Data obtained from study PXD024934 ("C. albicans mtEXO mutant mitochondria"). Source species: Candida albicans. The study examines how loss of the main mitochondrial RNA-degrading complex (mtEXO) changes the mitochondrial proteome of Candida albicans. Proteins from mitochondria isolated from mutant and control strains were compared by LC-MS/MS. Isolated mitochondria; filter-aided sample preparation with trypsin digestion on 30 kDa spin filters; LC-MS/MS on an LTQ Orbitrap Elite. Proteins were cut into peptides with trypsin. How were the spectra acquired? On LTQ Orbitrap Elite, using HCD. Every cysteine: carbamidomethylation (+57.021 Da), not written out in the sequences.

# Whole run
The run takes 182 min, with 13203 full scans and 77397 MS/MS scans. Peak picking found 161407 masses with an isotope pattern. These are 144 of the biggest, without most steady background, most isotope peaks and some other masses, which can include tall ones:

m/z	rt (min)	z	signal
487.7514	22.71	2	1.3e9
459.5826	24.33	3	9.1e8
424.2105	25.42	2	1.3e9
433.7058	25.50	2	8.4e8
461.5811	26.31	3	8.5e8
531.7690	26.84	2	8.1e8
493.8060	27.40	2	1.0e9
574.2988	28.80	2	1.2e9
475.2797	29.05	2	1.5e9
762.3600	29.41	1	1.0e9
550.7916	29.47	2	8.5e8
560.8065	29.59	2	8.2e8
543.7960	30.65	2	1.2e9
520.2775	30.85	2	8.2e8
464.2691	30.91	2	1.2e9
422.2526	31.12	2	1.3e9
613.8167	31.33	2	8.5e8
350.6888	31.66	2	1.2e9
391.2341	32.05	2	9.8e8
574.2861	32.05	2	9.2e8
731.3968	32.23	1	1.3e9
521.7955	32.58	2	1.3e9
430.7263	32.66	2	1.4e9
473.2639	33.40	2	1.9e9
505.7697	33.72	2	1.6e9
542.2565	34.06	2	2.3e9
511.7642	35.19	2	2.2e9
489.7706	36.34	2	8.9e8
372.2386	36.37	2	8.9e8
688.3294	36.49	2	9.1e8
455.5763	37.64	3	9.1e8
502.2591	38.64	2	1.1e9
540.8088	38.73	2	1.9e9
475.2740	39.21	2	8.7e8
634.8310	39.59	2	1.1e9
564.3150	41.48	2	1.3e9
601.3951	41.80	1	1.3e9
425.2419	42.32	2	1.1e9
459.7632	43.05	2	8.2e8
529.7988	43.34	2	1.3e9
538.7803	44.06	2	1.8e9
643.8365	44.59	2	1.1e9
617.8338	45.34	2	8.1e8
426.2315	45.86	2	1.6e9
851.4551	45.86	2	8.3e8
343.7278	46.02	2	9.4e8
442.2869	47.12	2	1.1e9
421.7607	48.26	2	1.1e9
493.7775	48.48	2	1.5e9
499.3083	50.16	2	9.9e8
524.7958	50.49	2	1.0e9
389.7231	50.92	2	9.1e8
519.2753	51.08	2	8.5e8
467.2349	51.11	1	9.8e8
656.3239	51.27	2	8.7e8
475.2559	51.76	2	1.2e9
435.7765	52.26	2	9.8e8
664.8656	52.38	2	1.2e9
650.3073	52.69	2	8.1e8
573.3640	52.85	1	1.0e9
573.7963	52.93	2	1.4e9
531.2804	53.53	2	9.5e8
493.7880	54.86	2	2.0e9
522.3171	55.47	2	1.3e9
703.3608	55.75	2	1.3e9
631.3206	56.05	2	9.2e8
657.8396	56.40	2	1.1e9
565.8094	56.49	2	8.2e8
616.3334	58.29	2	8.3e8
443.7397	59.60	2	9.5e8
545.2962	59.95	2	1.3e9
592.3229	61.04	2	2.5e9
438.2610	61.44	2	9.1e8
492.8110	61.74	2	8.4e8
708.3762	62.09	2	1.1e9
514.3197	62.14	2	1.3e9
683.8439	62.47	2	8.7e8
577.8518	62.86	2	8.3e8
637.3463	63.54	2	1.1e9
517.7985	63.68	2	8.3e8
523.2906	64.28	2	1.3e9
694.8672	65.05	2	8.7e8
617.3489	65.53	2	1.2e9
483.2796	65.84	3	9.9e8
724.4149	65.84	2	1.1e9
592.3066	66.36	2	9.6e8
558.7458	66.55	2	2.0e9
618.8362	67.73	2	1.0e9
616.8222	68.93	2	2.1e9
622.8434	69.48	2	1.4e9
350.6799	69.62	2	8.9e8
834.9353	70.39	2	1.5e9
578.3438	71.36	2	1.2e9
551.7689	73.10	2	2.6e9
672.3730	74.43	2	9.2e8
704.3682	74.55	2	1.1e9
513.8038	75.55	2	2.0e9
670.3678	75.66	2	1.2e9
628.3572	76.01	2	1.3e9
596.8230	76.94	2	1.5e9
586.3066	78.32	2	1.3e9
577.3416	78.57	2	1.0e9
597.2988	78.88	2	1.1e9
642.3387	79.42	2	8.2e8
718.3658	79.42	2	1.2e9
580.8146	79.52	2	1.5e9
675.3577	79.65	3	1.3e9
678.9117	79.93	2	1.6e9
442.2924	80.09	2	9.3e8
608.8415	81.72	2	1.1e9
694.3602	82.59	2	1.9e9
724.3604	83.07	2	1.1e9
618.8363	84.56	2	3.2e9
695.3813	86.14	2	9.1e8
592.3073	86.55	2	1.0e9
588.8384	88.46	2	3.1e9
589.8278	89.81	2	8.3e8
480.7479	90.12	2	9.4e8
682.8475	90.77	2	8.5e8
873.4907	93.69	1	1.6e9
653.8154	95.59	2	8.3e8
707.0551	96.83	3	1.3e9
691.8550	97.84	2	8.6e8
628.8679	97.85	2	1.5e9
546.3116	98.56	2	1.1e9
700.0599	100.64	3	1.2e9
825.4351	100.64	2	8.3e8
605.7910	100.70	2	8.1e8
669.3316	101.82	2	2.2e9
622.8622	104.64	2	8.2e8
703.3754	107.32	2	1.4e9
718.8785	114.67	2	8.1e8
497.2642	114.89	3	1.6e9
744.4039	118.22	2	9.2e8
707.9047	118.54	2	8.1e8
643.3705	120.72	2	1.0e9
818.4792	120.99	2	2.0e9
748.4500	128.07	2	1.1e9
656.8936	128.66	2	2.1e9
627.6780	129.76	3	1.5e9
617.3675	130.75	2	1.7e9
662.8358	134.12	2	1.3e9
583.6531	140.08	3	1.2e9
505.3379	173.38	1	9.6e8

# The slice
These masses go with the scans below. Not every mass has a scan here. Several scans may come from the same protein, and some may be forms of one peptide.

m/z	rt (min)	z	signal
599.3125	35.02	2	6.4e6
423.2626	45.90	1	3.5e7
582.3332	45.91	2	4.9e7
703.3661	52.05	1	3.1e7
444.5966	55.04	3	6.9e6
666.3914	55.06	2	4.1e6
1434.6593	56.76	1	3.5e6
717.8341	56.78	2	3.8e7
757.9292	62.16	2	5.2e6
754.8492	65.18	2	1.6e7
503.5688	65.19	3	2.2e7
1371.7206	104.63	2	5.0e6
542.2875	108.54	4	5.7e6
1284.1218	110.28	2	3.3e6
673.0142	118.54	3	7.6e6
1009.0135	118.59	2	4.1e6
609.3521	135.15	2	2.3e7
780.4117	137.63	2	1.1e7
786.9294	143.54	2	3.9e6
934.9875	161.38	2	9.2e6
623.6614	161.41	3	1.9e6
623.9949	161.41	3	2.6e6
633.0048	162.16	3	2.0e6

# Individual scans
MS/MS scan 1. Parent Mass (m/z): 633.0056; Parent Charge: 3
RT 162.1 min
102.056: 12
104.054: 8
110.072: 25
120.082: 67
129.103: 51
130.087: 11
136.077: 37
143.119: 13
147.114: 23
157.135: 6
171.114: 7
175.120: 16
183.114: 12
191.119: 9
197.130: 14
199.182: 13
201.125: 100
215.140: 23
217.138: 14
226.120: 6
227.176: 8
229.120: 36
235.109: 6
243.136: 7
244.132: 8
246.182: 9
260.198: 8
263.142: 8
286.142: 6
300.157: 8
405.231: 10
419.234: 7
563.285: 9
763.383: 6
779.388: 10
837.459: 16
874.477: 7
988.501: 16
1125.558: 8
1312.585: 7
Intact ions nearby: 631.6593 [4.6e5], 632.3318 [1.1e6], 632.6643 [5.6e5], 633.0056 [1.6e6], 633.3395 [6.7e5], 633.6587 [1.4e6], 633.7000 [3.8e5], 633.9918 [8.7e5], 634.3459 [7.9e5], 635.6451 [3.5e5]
Matched peaks: 147.114 y1; 246.182 y2; 201.125 b2; 129.103 y1-H2O; 130.087 y1-NH3; 183.114 b2-H2O; 102.056 immonium E; 120.082 immonium F
Likeliest peptide: SISKNETFSEIASKEVK (weak, 55%)

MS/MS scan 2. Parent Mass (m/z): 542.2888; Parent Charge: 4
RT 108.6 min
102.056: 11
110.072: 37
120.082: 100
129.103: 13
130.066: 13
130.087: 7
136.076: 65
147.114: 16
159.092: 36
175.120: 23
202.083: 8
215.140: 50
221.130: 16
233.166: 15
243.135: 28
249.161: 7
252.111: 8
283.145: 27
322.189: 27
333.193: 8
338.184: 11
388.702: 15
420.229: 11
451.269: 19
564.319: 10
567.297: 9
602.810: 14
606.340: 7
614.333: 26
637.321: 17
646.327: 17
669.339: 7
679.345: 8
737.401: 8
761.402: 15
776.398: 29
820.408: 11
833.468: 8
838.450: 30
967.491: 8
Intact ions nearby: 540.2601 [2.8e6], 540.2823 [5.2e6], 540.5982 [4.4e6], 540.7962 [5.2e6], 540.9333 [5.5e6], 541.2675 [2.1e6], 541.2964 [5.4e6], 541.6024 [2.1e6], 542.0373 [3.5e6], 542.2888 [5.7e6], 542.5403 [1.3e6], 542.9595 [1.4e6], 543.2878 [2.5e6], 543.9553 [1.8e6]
Matched peaks: 175.120 y1; 338.184 y2; 451.269 y3; 614.333 y4; 761.402 y5; 252.111 b2; 602.810 b10++; 646.327 b11++; 776.398 b13++; 637.321 b11-H2O++; 102.056 immonium E; 110.072 immonium H; 120.082 immonium F; 136.076 immonium Y
Likeliest peptide: HNLQRPETVESLFYLYR at M+1 (very strong, 99%)

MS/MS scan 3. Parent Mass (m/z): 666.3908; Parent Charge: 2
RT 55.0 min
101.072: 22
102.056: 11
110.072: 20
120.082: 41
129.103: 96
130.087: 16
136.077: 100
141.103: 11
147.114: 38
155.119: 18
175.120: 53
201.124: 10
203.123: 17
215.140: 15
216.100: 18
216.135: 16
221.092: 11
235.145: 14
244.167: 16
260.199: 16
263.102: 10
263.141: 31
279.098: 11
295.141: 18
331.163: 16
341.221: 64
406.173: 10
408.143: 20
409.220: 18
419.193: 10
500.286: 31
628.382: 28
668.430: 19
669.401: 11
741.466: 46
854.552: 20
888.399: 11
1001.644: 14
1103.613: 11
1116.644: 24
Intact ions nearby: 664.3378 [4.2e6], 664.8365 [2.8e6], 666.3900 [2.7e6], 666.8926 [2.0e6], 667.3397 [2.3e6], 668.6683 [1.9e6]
Matched peaks: 175.120 y1; 500.286 y4; 628.382 y5; 741.466 y6; 854.552 y7; 1116.644 y9; 216.135 b2; 331.163 b3; 120.082 immonium F
Likeliest peptide: SKDFIIKPLDR (very strong, 99%)

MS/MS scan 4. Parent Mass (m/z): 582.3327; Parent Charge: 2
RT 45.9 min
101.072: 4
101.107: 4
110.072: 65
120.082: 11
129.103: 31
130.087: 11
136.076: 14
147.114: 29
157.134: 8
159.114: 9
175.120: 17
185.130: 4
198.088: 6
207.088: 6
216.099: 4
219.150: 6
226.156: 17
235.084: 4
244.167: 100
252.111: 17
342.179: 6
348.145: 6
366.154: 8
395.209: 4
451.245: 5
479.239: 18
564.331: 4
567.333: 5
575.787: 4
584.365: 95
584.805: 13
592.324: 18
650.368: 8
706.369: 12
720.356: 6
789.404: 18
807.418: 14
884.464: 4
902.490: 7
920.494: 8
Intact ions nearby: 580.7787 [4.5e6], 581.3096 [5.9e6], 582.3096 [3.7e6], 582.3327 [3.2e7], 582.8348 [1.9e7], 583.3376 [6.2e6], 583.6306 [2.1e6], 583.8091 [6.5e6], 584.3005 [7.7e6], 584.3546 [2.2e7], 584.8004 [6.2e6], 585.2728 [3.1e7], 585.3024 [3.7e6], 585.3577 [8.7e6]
Matched peaks: 147.114 y1; 244.167 y2; 252.111 b2; 366.154 b3; 479.239 b4; 592.324 b5; 706.369 b6; 807.418 b7; 920.494 b8; 129.103 y1-H2O; 130.087 y1-NH3; 226.156 y2-H2O; 235.084 b2-NH3; 348.145 b3-H2O; 789.404 b7-H2O; 395.209 b7-H2O++; 902.490 b8-H2O; 451.245 a4; 564.331 a5; 198.088 int(NT-H2O); 216.099 int(NT); 342.179 int(NNL); 101.107 immonium K; 110.072 immonium H
Likeliest peptide: HNNLINTIPK (very strong, 99%)

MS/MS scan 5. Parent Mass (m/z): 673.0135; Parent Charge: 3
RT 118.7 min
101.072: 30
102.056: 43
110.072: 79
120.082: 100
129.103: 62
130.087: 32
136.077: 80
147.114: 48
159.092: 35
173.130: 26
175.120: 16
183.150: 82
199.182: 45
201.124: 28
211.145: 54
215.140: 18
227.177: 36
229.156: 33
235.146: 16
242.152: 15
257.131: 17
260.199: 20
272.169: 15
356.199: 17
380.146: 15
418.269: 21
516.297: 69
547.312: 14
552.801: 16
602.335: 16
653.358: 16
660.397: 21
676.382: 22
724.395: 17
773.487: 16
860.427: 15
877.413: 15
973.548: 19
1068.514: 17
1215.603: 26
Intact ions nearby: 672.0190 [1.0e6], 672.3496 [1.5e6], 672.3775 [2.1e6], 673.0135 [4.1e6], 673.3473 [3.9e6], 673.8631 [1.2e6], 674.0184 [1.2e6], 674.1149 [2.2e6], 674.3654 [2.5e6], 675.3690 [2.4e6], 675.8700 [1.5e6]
Matched peaks: 175.120 y1; 272.169 y2; 516.297 y4; 653.358 y5; 724.395 y6; 1215.603 y10; 211.145 b2; 183.150 a2; 215.140 int(LT); 380.146 int(TDY); 102.056 immonium E; 110.072 immonium H; 120.082 immonium F; 136.077 immonium Y
Likeliest peptide: IPLTDYVFNTEAHPFPR (very strong, 99%)
Probably mixed in: KPIHAEPPSFVEQSTAAEILETGIK (4+, m/z 673.86): 147.114 y1; 260.199 y2; 418.269 y4; 547.312 y5; 660.397 y6; 676.382 b6; 773.487 y7

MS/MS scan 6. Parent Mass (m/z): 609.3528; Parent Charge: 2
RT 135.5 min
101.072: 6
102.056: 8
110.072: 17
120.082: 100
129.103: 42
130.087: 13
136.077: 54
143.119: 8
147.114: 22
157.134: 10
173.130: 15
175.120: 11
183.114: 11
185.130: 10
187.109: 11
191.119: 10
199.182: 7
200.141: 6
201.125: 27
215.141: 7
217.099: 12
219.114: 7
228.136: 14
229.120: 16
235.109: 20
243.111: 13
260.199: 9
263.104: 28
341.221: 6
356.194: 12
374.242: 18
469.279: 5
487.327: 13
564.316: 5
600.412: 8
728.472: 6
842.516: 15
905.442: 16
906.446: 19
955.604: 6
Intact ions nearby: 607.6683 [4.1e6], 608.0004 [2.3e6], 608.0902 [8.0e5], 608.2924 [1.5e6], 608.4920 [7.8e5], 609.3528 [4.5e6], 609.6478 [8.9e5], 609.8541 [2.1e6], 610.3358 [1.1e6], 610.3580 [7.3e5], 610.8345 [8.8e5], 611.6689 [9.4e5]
Matched peaks: 147.114 y1; 260.199 y2; 374.242 y3; 487.327 y4; 600.412 y5; 728.472 y6; 842.516 y7; 955.604 y8; 263.104 b2; 129.103 y1-H2O; 130.087 y1-NH3; 235.109 a2; 200.141 int(IN-CO); 201.125 int(DI-CO); 228.136 int(IN); 229.120 int(DI); 243.111 int(NQ); 341.221 int(LIN); 356.194 int(INQ); 469.279 int(INQL); 101.072 immonium Q; 120.082 immonium F
Likeliest peptide: FDINQLINLK (very strong, 99%)

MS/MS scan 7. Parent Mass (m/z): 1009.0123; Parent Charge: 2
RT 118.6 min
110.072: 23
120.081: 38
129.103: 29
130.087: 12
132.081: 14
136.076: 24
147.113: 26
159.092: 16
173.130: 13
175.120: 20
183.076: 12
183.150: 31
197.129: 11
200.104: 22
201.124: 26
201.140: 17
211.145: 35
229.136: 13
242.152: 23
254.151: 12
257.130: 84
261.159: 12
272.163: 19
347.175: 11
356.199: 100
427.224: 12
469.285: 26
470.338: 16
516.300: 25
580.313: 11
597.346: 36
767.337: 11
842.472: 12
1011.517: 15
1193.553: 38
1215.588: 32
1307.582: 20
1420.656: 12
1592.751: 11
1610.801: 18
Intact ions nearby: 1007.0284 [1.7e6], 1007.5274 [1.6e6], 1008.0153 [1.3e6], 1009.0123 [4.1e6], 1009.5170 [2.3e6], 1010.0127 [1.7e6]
The same neutral mass as scan 5, in a different charge state and at about the same time. Recurring here: that scan's b2, y1, y4 and y10.
Matched peaks: 175.120 y1; 516.300 y4; 1215.588 y10; 1592.751 y13; 211.145 b2; 183.150 a2; 427.224 int(PLTD); 110.072 immonium H; 120.081 immonium F; 136.076 immonium Y
Likeliest peptide: IPLTDYVFNTEAHPFPR (strong, 90%)

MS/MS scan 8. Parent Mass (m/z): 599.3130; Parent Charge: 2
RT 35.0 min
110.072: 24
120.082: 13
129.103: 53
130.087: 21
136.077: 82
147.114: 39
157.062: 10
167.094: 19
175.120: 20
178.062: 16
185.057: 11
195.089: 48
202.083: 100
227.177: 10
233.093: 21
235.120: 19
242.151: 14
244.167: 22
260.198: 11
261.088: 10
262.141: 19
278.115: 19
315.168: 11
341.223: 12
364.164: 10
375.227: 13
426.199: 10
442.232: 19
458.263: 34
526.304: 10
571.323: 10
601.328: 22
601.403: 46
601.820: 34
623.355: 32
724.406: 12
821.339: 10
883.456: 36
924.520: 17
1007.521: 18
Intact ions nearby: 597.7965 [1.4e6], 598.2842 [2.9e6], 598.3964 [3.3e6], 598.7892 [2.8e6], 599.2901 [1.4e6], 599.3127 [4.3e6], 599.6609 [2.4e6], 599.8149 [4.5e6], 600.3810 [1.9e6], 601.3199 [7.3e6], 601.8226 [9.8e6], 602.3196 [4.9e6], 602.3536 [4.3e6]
Matched peaks: 147.114 y1; 262.141 y2; 458.263 y4; 883.456 y8; 442.232 y8++; 202.083 b2; 315.168 b3; 129.103 y1-H2O; 130.087 y1-NH3; 185.057 b2-NH3; 426.199 int(PEAQ)
Likeliest peptide: SNLPEAQPVDK (very strong, 99%)

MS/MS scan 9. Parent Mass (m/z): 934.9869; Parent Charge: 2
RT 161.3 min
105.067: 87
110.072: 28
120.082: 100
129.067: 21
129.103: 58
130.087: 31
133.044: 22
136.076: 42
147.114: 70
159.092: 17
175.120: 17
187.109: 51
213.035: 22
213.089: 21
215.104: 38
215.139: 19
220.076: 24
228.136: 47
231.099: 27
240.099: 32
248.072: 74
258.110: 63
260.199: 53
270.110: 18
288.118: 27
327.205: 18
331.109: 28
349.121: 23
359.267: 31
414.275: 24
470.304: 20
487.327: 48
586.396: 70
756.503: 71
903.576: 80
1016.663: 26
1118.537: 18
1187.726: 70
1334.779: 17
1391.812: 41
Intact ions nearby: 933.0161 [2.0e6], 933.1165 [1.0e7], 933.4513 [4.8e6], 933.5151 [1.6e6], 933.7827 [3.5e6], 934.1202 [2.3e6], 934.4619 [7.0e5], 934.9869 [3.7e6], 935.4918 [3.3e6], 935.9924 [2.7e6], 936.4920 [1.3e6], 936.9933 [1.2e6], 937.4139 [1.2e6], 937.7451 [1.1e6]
Matched peaks: 147.114 y1; 260.199 y2; 359.267 y3; 487.327 y4; 586.396 y5; 756.503 y7; 903.576 y8; 1016.663 y9; 1187.726 y11; 1391.812 y13; 248.072 b2; 349.121 b3; 129.103 y1-H2O; 130.087 y1-NH3; 470.304 y4-NH3; 331.109 b3-H2O; 220.076 a2; 213.089 int(TE-H2O); 228.136 int(NL); 231.099 int(TE); 327.205 int(VQV); 120.082 immonium F; 133.044 immonium C(cam)
Likeliest peptide: SCTEGFGNLFGIVQVIK (very strong, 99%)

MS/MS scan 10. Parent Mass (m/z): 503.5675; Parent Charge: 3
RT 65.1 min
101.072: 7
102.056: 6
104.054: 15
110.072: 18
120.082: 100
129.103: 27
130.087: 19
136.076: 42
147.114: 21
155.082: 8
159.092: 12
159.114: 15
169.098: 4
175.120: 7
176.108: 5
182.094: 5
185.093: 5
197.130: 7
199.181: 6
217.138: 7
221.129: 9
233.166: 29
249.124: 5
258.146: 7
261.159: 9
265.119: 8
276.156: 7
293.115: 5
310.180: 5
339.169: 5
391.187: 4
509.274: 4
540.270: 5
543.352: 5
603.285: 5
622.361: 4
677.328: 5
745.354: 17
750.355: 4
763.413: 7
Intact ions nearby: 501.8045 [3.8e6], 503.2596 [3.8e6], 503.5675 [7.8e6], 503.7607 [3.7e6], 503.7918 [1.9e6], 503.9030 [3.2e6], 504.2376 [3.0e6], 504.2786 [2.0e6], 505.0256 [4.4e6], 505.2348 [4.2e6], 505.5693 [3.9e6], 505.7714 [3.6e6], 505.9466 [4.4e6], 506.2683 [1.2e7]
Matched peaks: 147.114 y1; 276.156 y2; 540.270 y4; 677.328 y5; 339.169 y5++; 129.103 y1-H2O; 130.087 y1-NH3; 258.146 y2-H2O; 182.094 b2-H2O; 101.072 a1; 102.056 immonium E; 104.054 immonium M; 110.072 immonium H; 136.076 immonium Y; 159.092 immonium W
Likeliest peptide: QAMLDSWHTYEK (strong, 90%)

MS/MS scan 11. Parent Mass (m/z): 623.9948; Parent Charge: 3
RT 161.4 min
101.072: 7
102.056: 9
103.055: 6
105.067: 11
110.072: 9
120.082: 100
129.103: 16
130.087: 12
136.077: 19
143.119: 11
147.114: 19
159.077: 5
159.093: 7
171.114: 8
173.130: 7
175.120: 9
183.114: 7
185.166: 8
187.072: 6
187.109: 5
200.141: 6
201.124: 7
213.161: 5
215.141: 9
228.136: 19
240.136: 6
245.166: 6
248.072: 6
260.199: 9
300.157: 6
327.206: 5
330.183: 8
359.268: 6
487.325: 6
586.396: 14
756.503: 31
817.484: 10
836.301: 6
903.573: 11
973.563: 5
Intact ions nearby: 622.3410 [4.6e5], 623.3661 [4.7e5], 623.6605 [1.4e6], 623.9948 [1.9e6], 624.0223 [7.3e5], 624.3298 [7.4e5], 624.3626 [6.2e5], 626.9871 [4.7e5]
Matched peaks: 147.114 y1; 260.199 y2; 359.268 y3; 487.325 y4; 586.396 y5; 756.503 y7; 903.573 y8; 248.072 b2; 129.103 y1-H2O; 130.087 y1-NH3; 836.301 b8-NH3; 143.119 int(GI-CO); 159.077 int(EG-CO); 171.114 int(GI); 185.166 int(IV-CO); 187.072 int(EG); 200.141 int(NL-CO); 213.161 int(IV); 228.136 int(NL); 327.206 int(VQV); 101.072 immonium Q; 102.056 immonium E; 120.082 immonium F
Likeliest peptide: SCTEGFGNLFGIVQVIK at M+1 (very strong, 98%)

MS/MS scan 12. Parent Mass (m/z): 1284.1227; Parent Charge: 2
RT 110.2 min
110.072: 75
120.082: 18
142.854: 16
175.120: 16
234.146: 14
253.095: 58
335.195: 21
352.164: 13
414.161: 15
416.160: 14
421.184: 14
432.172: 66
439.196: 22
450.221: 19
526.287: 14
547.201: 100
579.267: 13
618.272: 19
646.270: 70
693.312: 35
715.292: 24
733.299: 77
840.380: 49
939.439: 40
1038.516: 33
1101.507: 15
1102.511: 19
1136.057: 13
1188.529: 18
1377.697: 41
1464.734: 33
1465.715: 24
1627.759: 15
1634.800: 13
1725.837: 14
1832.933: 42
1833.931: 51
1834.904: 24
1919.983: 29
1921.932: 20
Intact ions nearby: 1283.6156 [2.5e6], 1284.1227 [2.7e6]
Matched peaks: 234.146 y2; 335.195 y3; 450.221 y4; 579.267 y5; 693.312 y6; 840.380 y7; 939.439 y8; 1038.516 y9; 1377.697 y12; 1464.734 y13; 1832.933 y17; 1919.983 y18; 1136.057 y21++; 432.172 b3; 547.201 b4; 646.270 b5; 733.299 b6; 1101.507 b10; 1188.529 b11; 1725.837 b16; 414.161 b3-H2O; 715.292 b6-H2O; 618.272 a5; 253.095 int(HD); 352.164 int(HDV); 416.160 int(YHD); 439.196 int(HDVS); 110.072 immonium H; 120.082 immonium F; 1102.511 b10 isotope; 1833.931 y17 isotope
Likeliest peptide: MYHDVSPTGLSPEIVVFNEDTSK at M+2 (very strong, 99%)

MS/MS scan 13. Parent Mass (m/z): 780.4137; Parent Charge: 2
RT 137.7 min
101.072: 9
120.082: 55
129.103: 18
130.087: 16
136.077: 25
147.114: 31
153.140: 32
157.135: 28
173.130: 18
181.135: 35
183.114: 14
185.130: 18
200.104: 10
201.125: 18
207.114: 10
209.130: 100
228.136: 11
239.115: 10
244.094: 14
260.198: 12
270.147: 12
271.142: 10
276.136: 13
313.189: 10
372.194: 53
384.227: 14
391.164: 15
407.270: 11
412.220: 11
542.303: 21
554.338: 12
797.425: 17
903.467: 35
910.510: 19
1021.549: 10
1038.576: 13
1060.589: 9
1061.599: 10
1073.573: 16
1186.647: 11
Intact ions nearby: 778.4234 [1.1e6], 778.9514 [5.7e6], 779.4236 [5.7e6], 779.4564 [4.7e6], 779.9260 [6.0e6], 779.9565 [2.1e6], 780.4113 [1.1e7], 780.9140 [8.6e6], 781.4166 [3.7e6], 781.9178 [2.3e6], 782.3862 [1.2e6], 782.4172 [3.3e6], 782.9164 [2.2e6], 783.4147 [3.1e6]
Matched peaks: 147.114 y1; 260.198 y2; 407.270 y3; 554.338 y4; 797.425 y6; 910.510 y7; 1038.576 y8; 201.125 b2; 129.103 y1-H2O; 130.087 y1-NH3; 1021.549 y8-NH3; 183.114 b2-H2O; 270.147 b3-H2O; 173.130 a2; 391.164 int(NEF); 101.072 immonium Q; 120.082 immonium F
Likeliest peptide: LSSSFQLNEFFIK (very strong, 99%)

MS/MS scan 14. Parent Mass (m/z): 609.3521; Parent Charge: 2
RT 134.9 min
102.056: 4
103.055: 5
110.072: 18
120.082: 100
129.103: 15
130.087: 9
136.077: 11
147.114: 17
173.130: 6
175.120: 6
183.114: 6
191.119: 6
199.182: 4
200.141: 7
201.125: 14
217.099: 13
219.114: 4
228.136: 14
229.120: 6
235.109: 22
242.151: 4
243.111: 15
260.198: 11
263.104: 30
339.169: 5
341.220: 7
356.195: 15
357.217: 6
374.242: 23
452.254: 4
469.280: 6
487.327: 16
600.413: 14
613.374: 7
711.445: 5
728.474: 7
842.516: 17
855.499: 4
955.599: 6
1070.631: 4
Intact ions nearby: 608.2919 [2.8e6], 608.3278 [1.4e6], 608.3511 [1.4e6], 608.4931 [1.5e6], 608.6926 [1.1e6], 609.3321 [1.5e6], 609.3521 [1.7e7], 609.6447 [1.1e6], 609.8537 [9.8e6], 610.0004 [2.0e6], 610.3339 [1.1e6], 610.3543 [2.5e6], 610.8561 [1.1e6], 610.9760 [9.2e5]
Same precursor as scan 6. The peaks in common include scan 6's y1, y2, y3, y4, y5, y6, y7 and y8.
Matched peaks: 147.114 y1; 260.198 y2; 374.242 y3; 487.327 y4; 600.413 y5; 728.474 y6; 842.516 y7; 955.599 y8; 1070.631 y9; 263.104 b2; 129.103 y1-H2O; 130.087 y1-NH3; 357.217 y3-NH3; 711.445 y6-NH3; 235.109 a2; 200.141 int(IN-CO); 201.125 int(DI-CO); 228.136 int(IN); 229.120 int(DI); 242.151 int(QL); 243.111 int(NQ); 341.220 int(LIN); 356.195 int(INQ); 469.280 int(INQL); 120.082 immonium F
Likeliest peptide: FDINQLINLK (very strong, 99%)

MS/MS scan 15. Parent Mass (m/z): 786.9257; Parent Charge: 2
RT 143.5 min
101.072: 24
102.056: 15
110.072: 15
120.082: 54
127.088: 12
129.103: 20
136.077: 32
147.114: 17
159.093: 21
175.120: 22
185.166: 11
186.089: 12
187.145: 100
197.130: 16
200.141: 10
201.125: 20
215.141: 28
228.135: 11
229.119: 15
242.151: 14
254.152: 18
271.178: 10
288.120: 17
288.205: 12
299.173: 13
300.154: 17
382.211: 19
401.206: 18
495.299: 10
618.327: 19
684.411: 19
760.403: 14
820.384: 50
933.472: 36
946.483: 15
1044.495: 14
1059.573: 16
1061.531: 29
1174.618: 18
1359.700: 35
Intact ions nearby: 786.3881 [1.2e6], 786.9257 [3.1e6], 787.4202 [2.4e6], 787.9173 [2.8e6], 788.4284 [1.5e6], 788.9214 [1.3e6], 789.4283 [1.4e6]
Matched peaks: 147.114 y1; 760.403 y6; 946.483 y7; 1059.573 y8; 215.141 b2; 401.206 b4; 129.103 y1-H2O; 197.130 b2-H2O; 254.152 b3-H2O; 187.145 a2; 288.120 int(TGE); 299.173 int(NLA); 102.056 immonium E; 159.093 immonium W
Likeliest peptide: LTGEILWWNLAEK (very strong, 99%)
Probably mixed in: TIGGALQISDNSELR (2+, m/z 787.42): 175.120 y1; 288.205 y2; 618.327 y5; 820.384 y7; 933.472 y8; 1061.531 y9; 1174.618 y10; 1359.700 y13

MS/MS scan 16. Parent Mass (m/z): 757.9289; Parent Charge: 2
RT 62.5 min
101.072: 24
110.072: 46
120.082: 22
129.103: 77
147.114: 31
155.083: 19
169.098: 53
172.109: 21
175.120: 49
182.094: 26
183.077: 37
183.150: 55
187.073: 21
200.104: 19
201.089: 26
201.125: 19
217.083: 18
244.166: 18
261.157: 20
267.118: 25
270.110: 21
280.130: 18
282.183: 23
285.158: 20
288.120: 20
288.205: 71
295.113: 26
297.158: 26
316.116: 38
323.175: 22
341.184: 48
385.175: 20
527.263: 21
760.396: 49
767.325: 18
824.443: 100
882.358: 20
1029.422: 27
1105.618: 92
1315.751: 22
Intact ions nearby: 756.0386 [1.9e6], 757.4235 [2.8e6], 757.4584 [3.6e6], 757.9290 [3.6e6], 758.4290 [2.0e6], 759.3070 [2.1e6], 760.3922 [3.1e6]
Matched peaks: 175.120 y1; 824.443 y7; 1105.618 y10; 1315.751 y12; 200.104 b2; 297.158 b3; 182.094 b2-H2O; 183.077 b2-NH3; 280.130 b3-NH3; 101.072 a1; 172.109 a2; 282.183 int(API)
Likeliest peptide: QAPIPAIPQQPAQR (strong, 90%)

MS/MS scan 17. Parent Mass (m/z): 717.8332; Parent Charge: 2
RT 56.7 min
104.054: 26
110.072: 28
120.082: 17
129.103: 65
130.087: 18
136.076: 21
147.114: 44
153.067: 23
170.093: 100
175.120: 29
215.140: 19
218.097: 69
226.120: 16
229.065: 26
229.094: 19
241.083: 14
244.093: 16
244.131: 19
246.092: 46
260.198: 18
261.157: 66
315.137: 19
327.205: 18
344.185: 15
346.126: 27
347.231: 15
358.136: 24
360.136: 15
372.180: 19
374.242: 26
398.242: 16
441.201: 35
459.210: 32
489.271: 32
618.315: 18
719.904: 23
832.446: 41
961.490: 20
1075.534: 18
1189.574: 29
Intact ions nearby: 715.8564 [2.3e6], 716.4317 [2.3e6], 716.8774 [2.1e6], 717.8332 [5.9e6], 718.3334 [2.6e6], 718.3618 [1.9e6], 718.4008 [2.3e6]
Matched peaks: 147.114 y1; 261.157 y2; 374.242 y3; 489.271 y4; 618.315 y5; 832.446 y7; 961.490 y8; 1075.534 y9; 1189.574 y10; 246.092 b2; 360.136 b3; 129.103 y1-H2O; 130.087 y1-NH3; 244.131 y2-NH3; 229.065 b2-NH3; 218.097 a2; 215.140 int(IT); 229.094 int(NN); 244.093 int(NE); 344.185 int(EIT); 346.126 int(TED); 358.136 int(NNE); 459.210 int(ITED); 104.054 immonium M
Likeliest peptide: NMNNEITEDINK (very strong, 99%)

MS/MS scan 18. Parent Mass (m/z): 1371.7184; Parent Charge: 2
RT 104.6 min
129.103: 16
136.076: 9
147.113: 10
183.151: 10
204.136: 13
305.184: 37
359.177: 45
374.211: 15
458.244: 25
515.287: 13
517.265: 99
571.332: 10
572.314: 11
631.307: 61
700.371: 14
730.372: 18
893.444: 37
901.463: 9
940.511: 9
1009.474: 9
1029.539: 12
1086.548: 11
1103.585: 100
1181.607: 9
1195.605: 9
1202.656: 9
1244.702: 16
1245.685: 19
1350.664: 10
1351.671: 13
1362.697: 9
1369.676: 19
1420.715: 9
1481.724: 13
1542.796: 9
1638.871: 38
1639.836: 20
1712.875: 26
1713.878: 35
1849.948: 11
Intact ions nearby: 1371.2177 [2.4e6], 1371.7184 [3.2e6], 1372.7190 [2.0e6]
Matched peaks: 147.113 y1; 204.136 y2; 305.184 y3; 517.265 y5; 631.307 y6; 730.372 y7; 893.444 y8; 1103.585 y10; 1202.656 y11; 1712.875 y16; 359.177 b3; 458.244 b4; 571.332 b5; 700.371 b6; 901.463 b8; 1029.539 b9; 1369.676 b12; 1638.871 b15; 129.103 y1-H2O; 1086.548 y10-NH3; 1351.671 b12-H2O; 1362.697 precursor-NH3++; 374.211 int(PIY); 136.076 immonium Y; 1713.878 y16 isotope
Likeliest peptide: VMQVLESNKPQDGLVPIYVNPDTGK at M+1 (very strong, 98%)

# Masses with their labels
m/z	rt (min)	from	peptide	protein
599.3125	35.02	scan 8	SNLPEAQPVDK	MNS1
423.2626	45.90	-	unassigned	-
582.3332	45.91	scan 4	HNNLINTIPK	NUP49
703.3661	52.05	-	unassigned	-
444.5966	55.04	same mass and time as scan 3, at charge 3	SKDFIIKPLDR	MNS1
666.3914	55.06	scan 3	SKDFIIKPLDR	MNS1
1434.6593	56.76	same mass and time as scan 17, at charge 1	NMNNEITEDINK	NUP49
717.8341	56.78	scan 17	NMNNEITEDINK	NUP49
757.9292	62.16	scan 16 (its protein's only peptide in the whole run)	QAPIPAIPQQPAQR	Endoplasmic reticulum junction formation protein lunapark (Q5ANP3) (rests on one peptide)
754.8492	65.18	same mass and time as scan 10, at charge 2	QAMLDSWHTYEK	a variant or close relative of MNS1
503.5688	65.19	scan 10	QAMLDSWHTYEK	a variant or close relative of MNS1
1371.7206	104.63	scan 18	VMQVLESNKPQDGLVPIYVNPDTGK at M+1	MNS1
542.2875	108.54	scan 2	HNLQRPETVESLFYLYR at M+1	MNS1
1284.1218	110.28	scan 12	MYHDVSPTGLSPEIVVFNEDTSK at M+2	MNS1
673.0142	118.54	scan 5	IPLTDYVFNTEAHPFPR	MNS1
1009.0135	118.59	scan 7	IPLTDYVFNTEAHPFPR	MNS1
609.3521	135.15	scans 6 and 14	FDINQLINLK	NUP49
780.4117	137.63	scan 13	LSSSFQLNEFFIK	NUP49
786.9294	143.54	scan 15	LTGEILWWNLAEK	MNS1
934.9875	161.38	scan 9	SCTEGFGNLFGIVQVIK	NUP49
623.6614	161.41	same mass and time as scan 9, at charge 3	SCTEGFGNLFGIVQVIK	NUP49
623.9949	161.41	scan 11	SCTEGFGNLFGIVQVIK at M+1	NUP49
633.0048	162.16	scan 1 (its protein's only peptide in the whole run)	SISKNETFSEIASKEVK (uncertain)	Nucleoporin (A0A1D8PNP6), if the peptide is right (rests on one peptide)

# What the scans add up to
- Scans 2, 3, 5, 7, 8, 10, 12, 15 and 18: 8 peptides of Mannosyl-oligosaccharide 1,2-alpha-mannosidase (MNS1, Q8J0Q0) or of its close relatives.
- Scans 4, 6, 9, 11, 13, 14 and 17: 5 peptides of FG-nucleoporin (NUP49, A0A1D8PFQ0). These scans cover residues 304-313, 331-352, 367-379 and 408-424 of its 449 residues.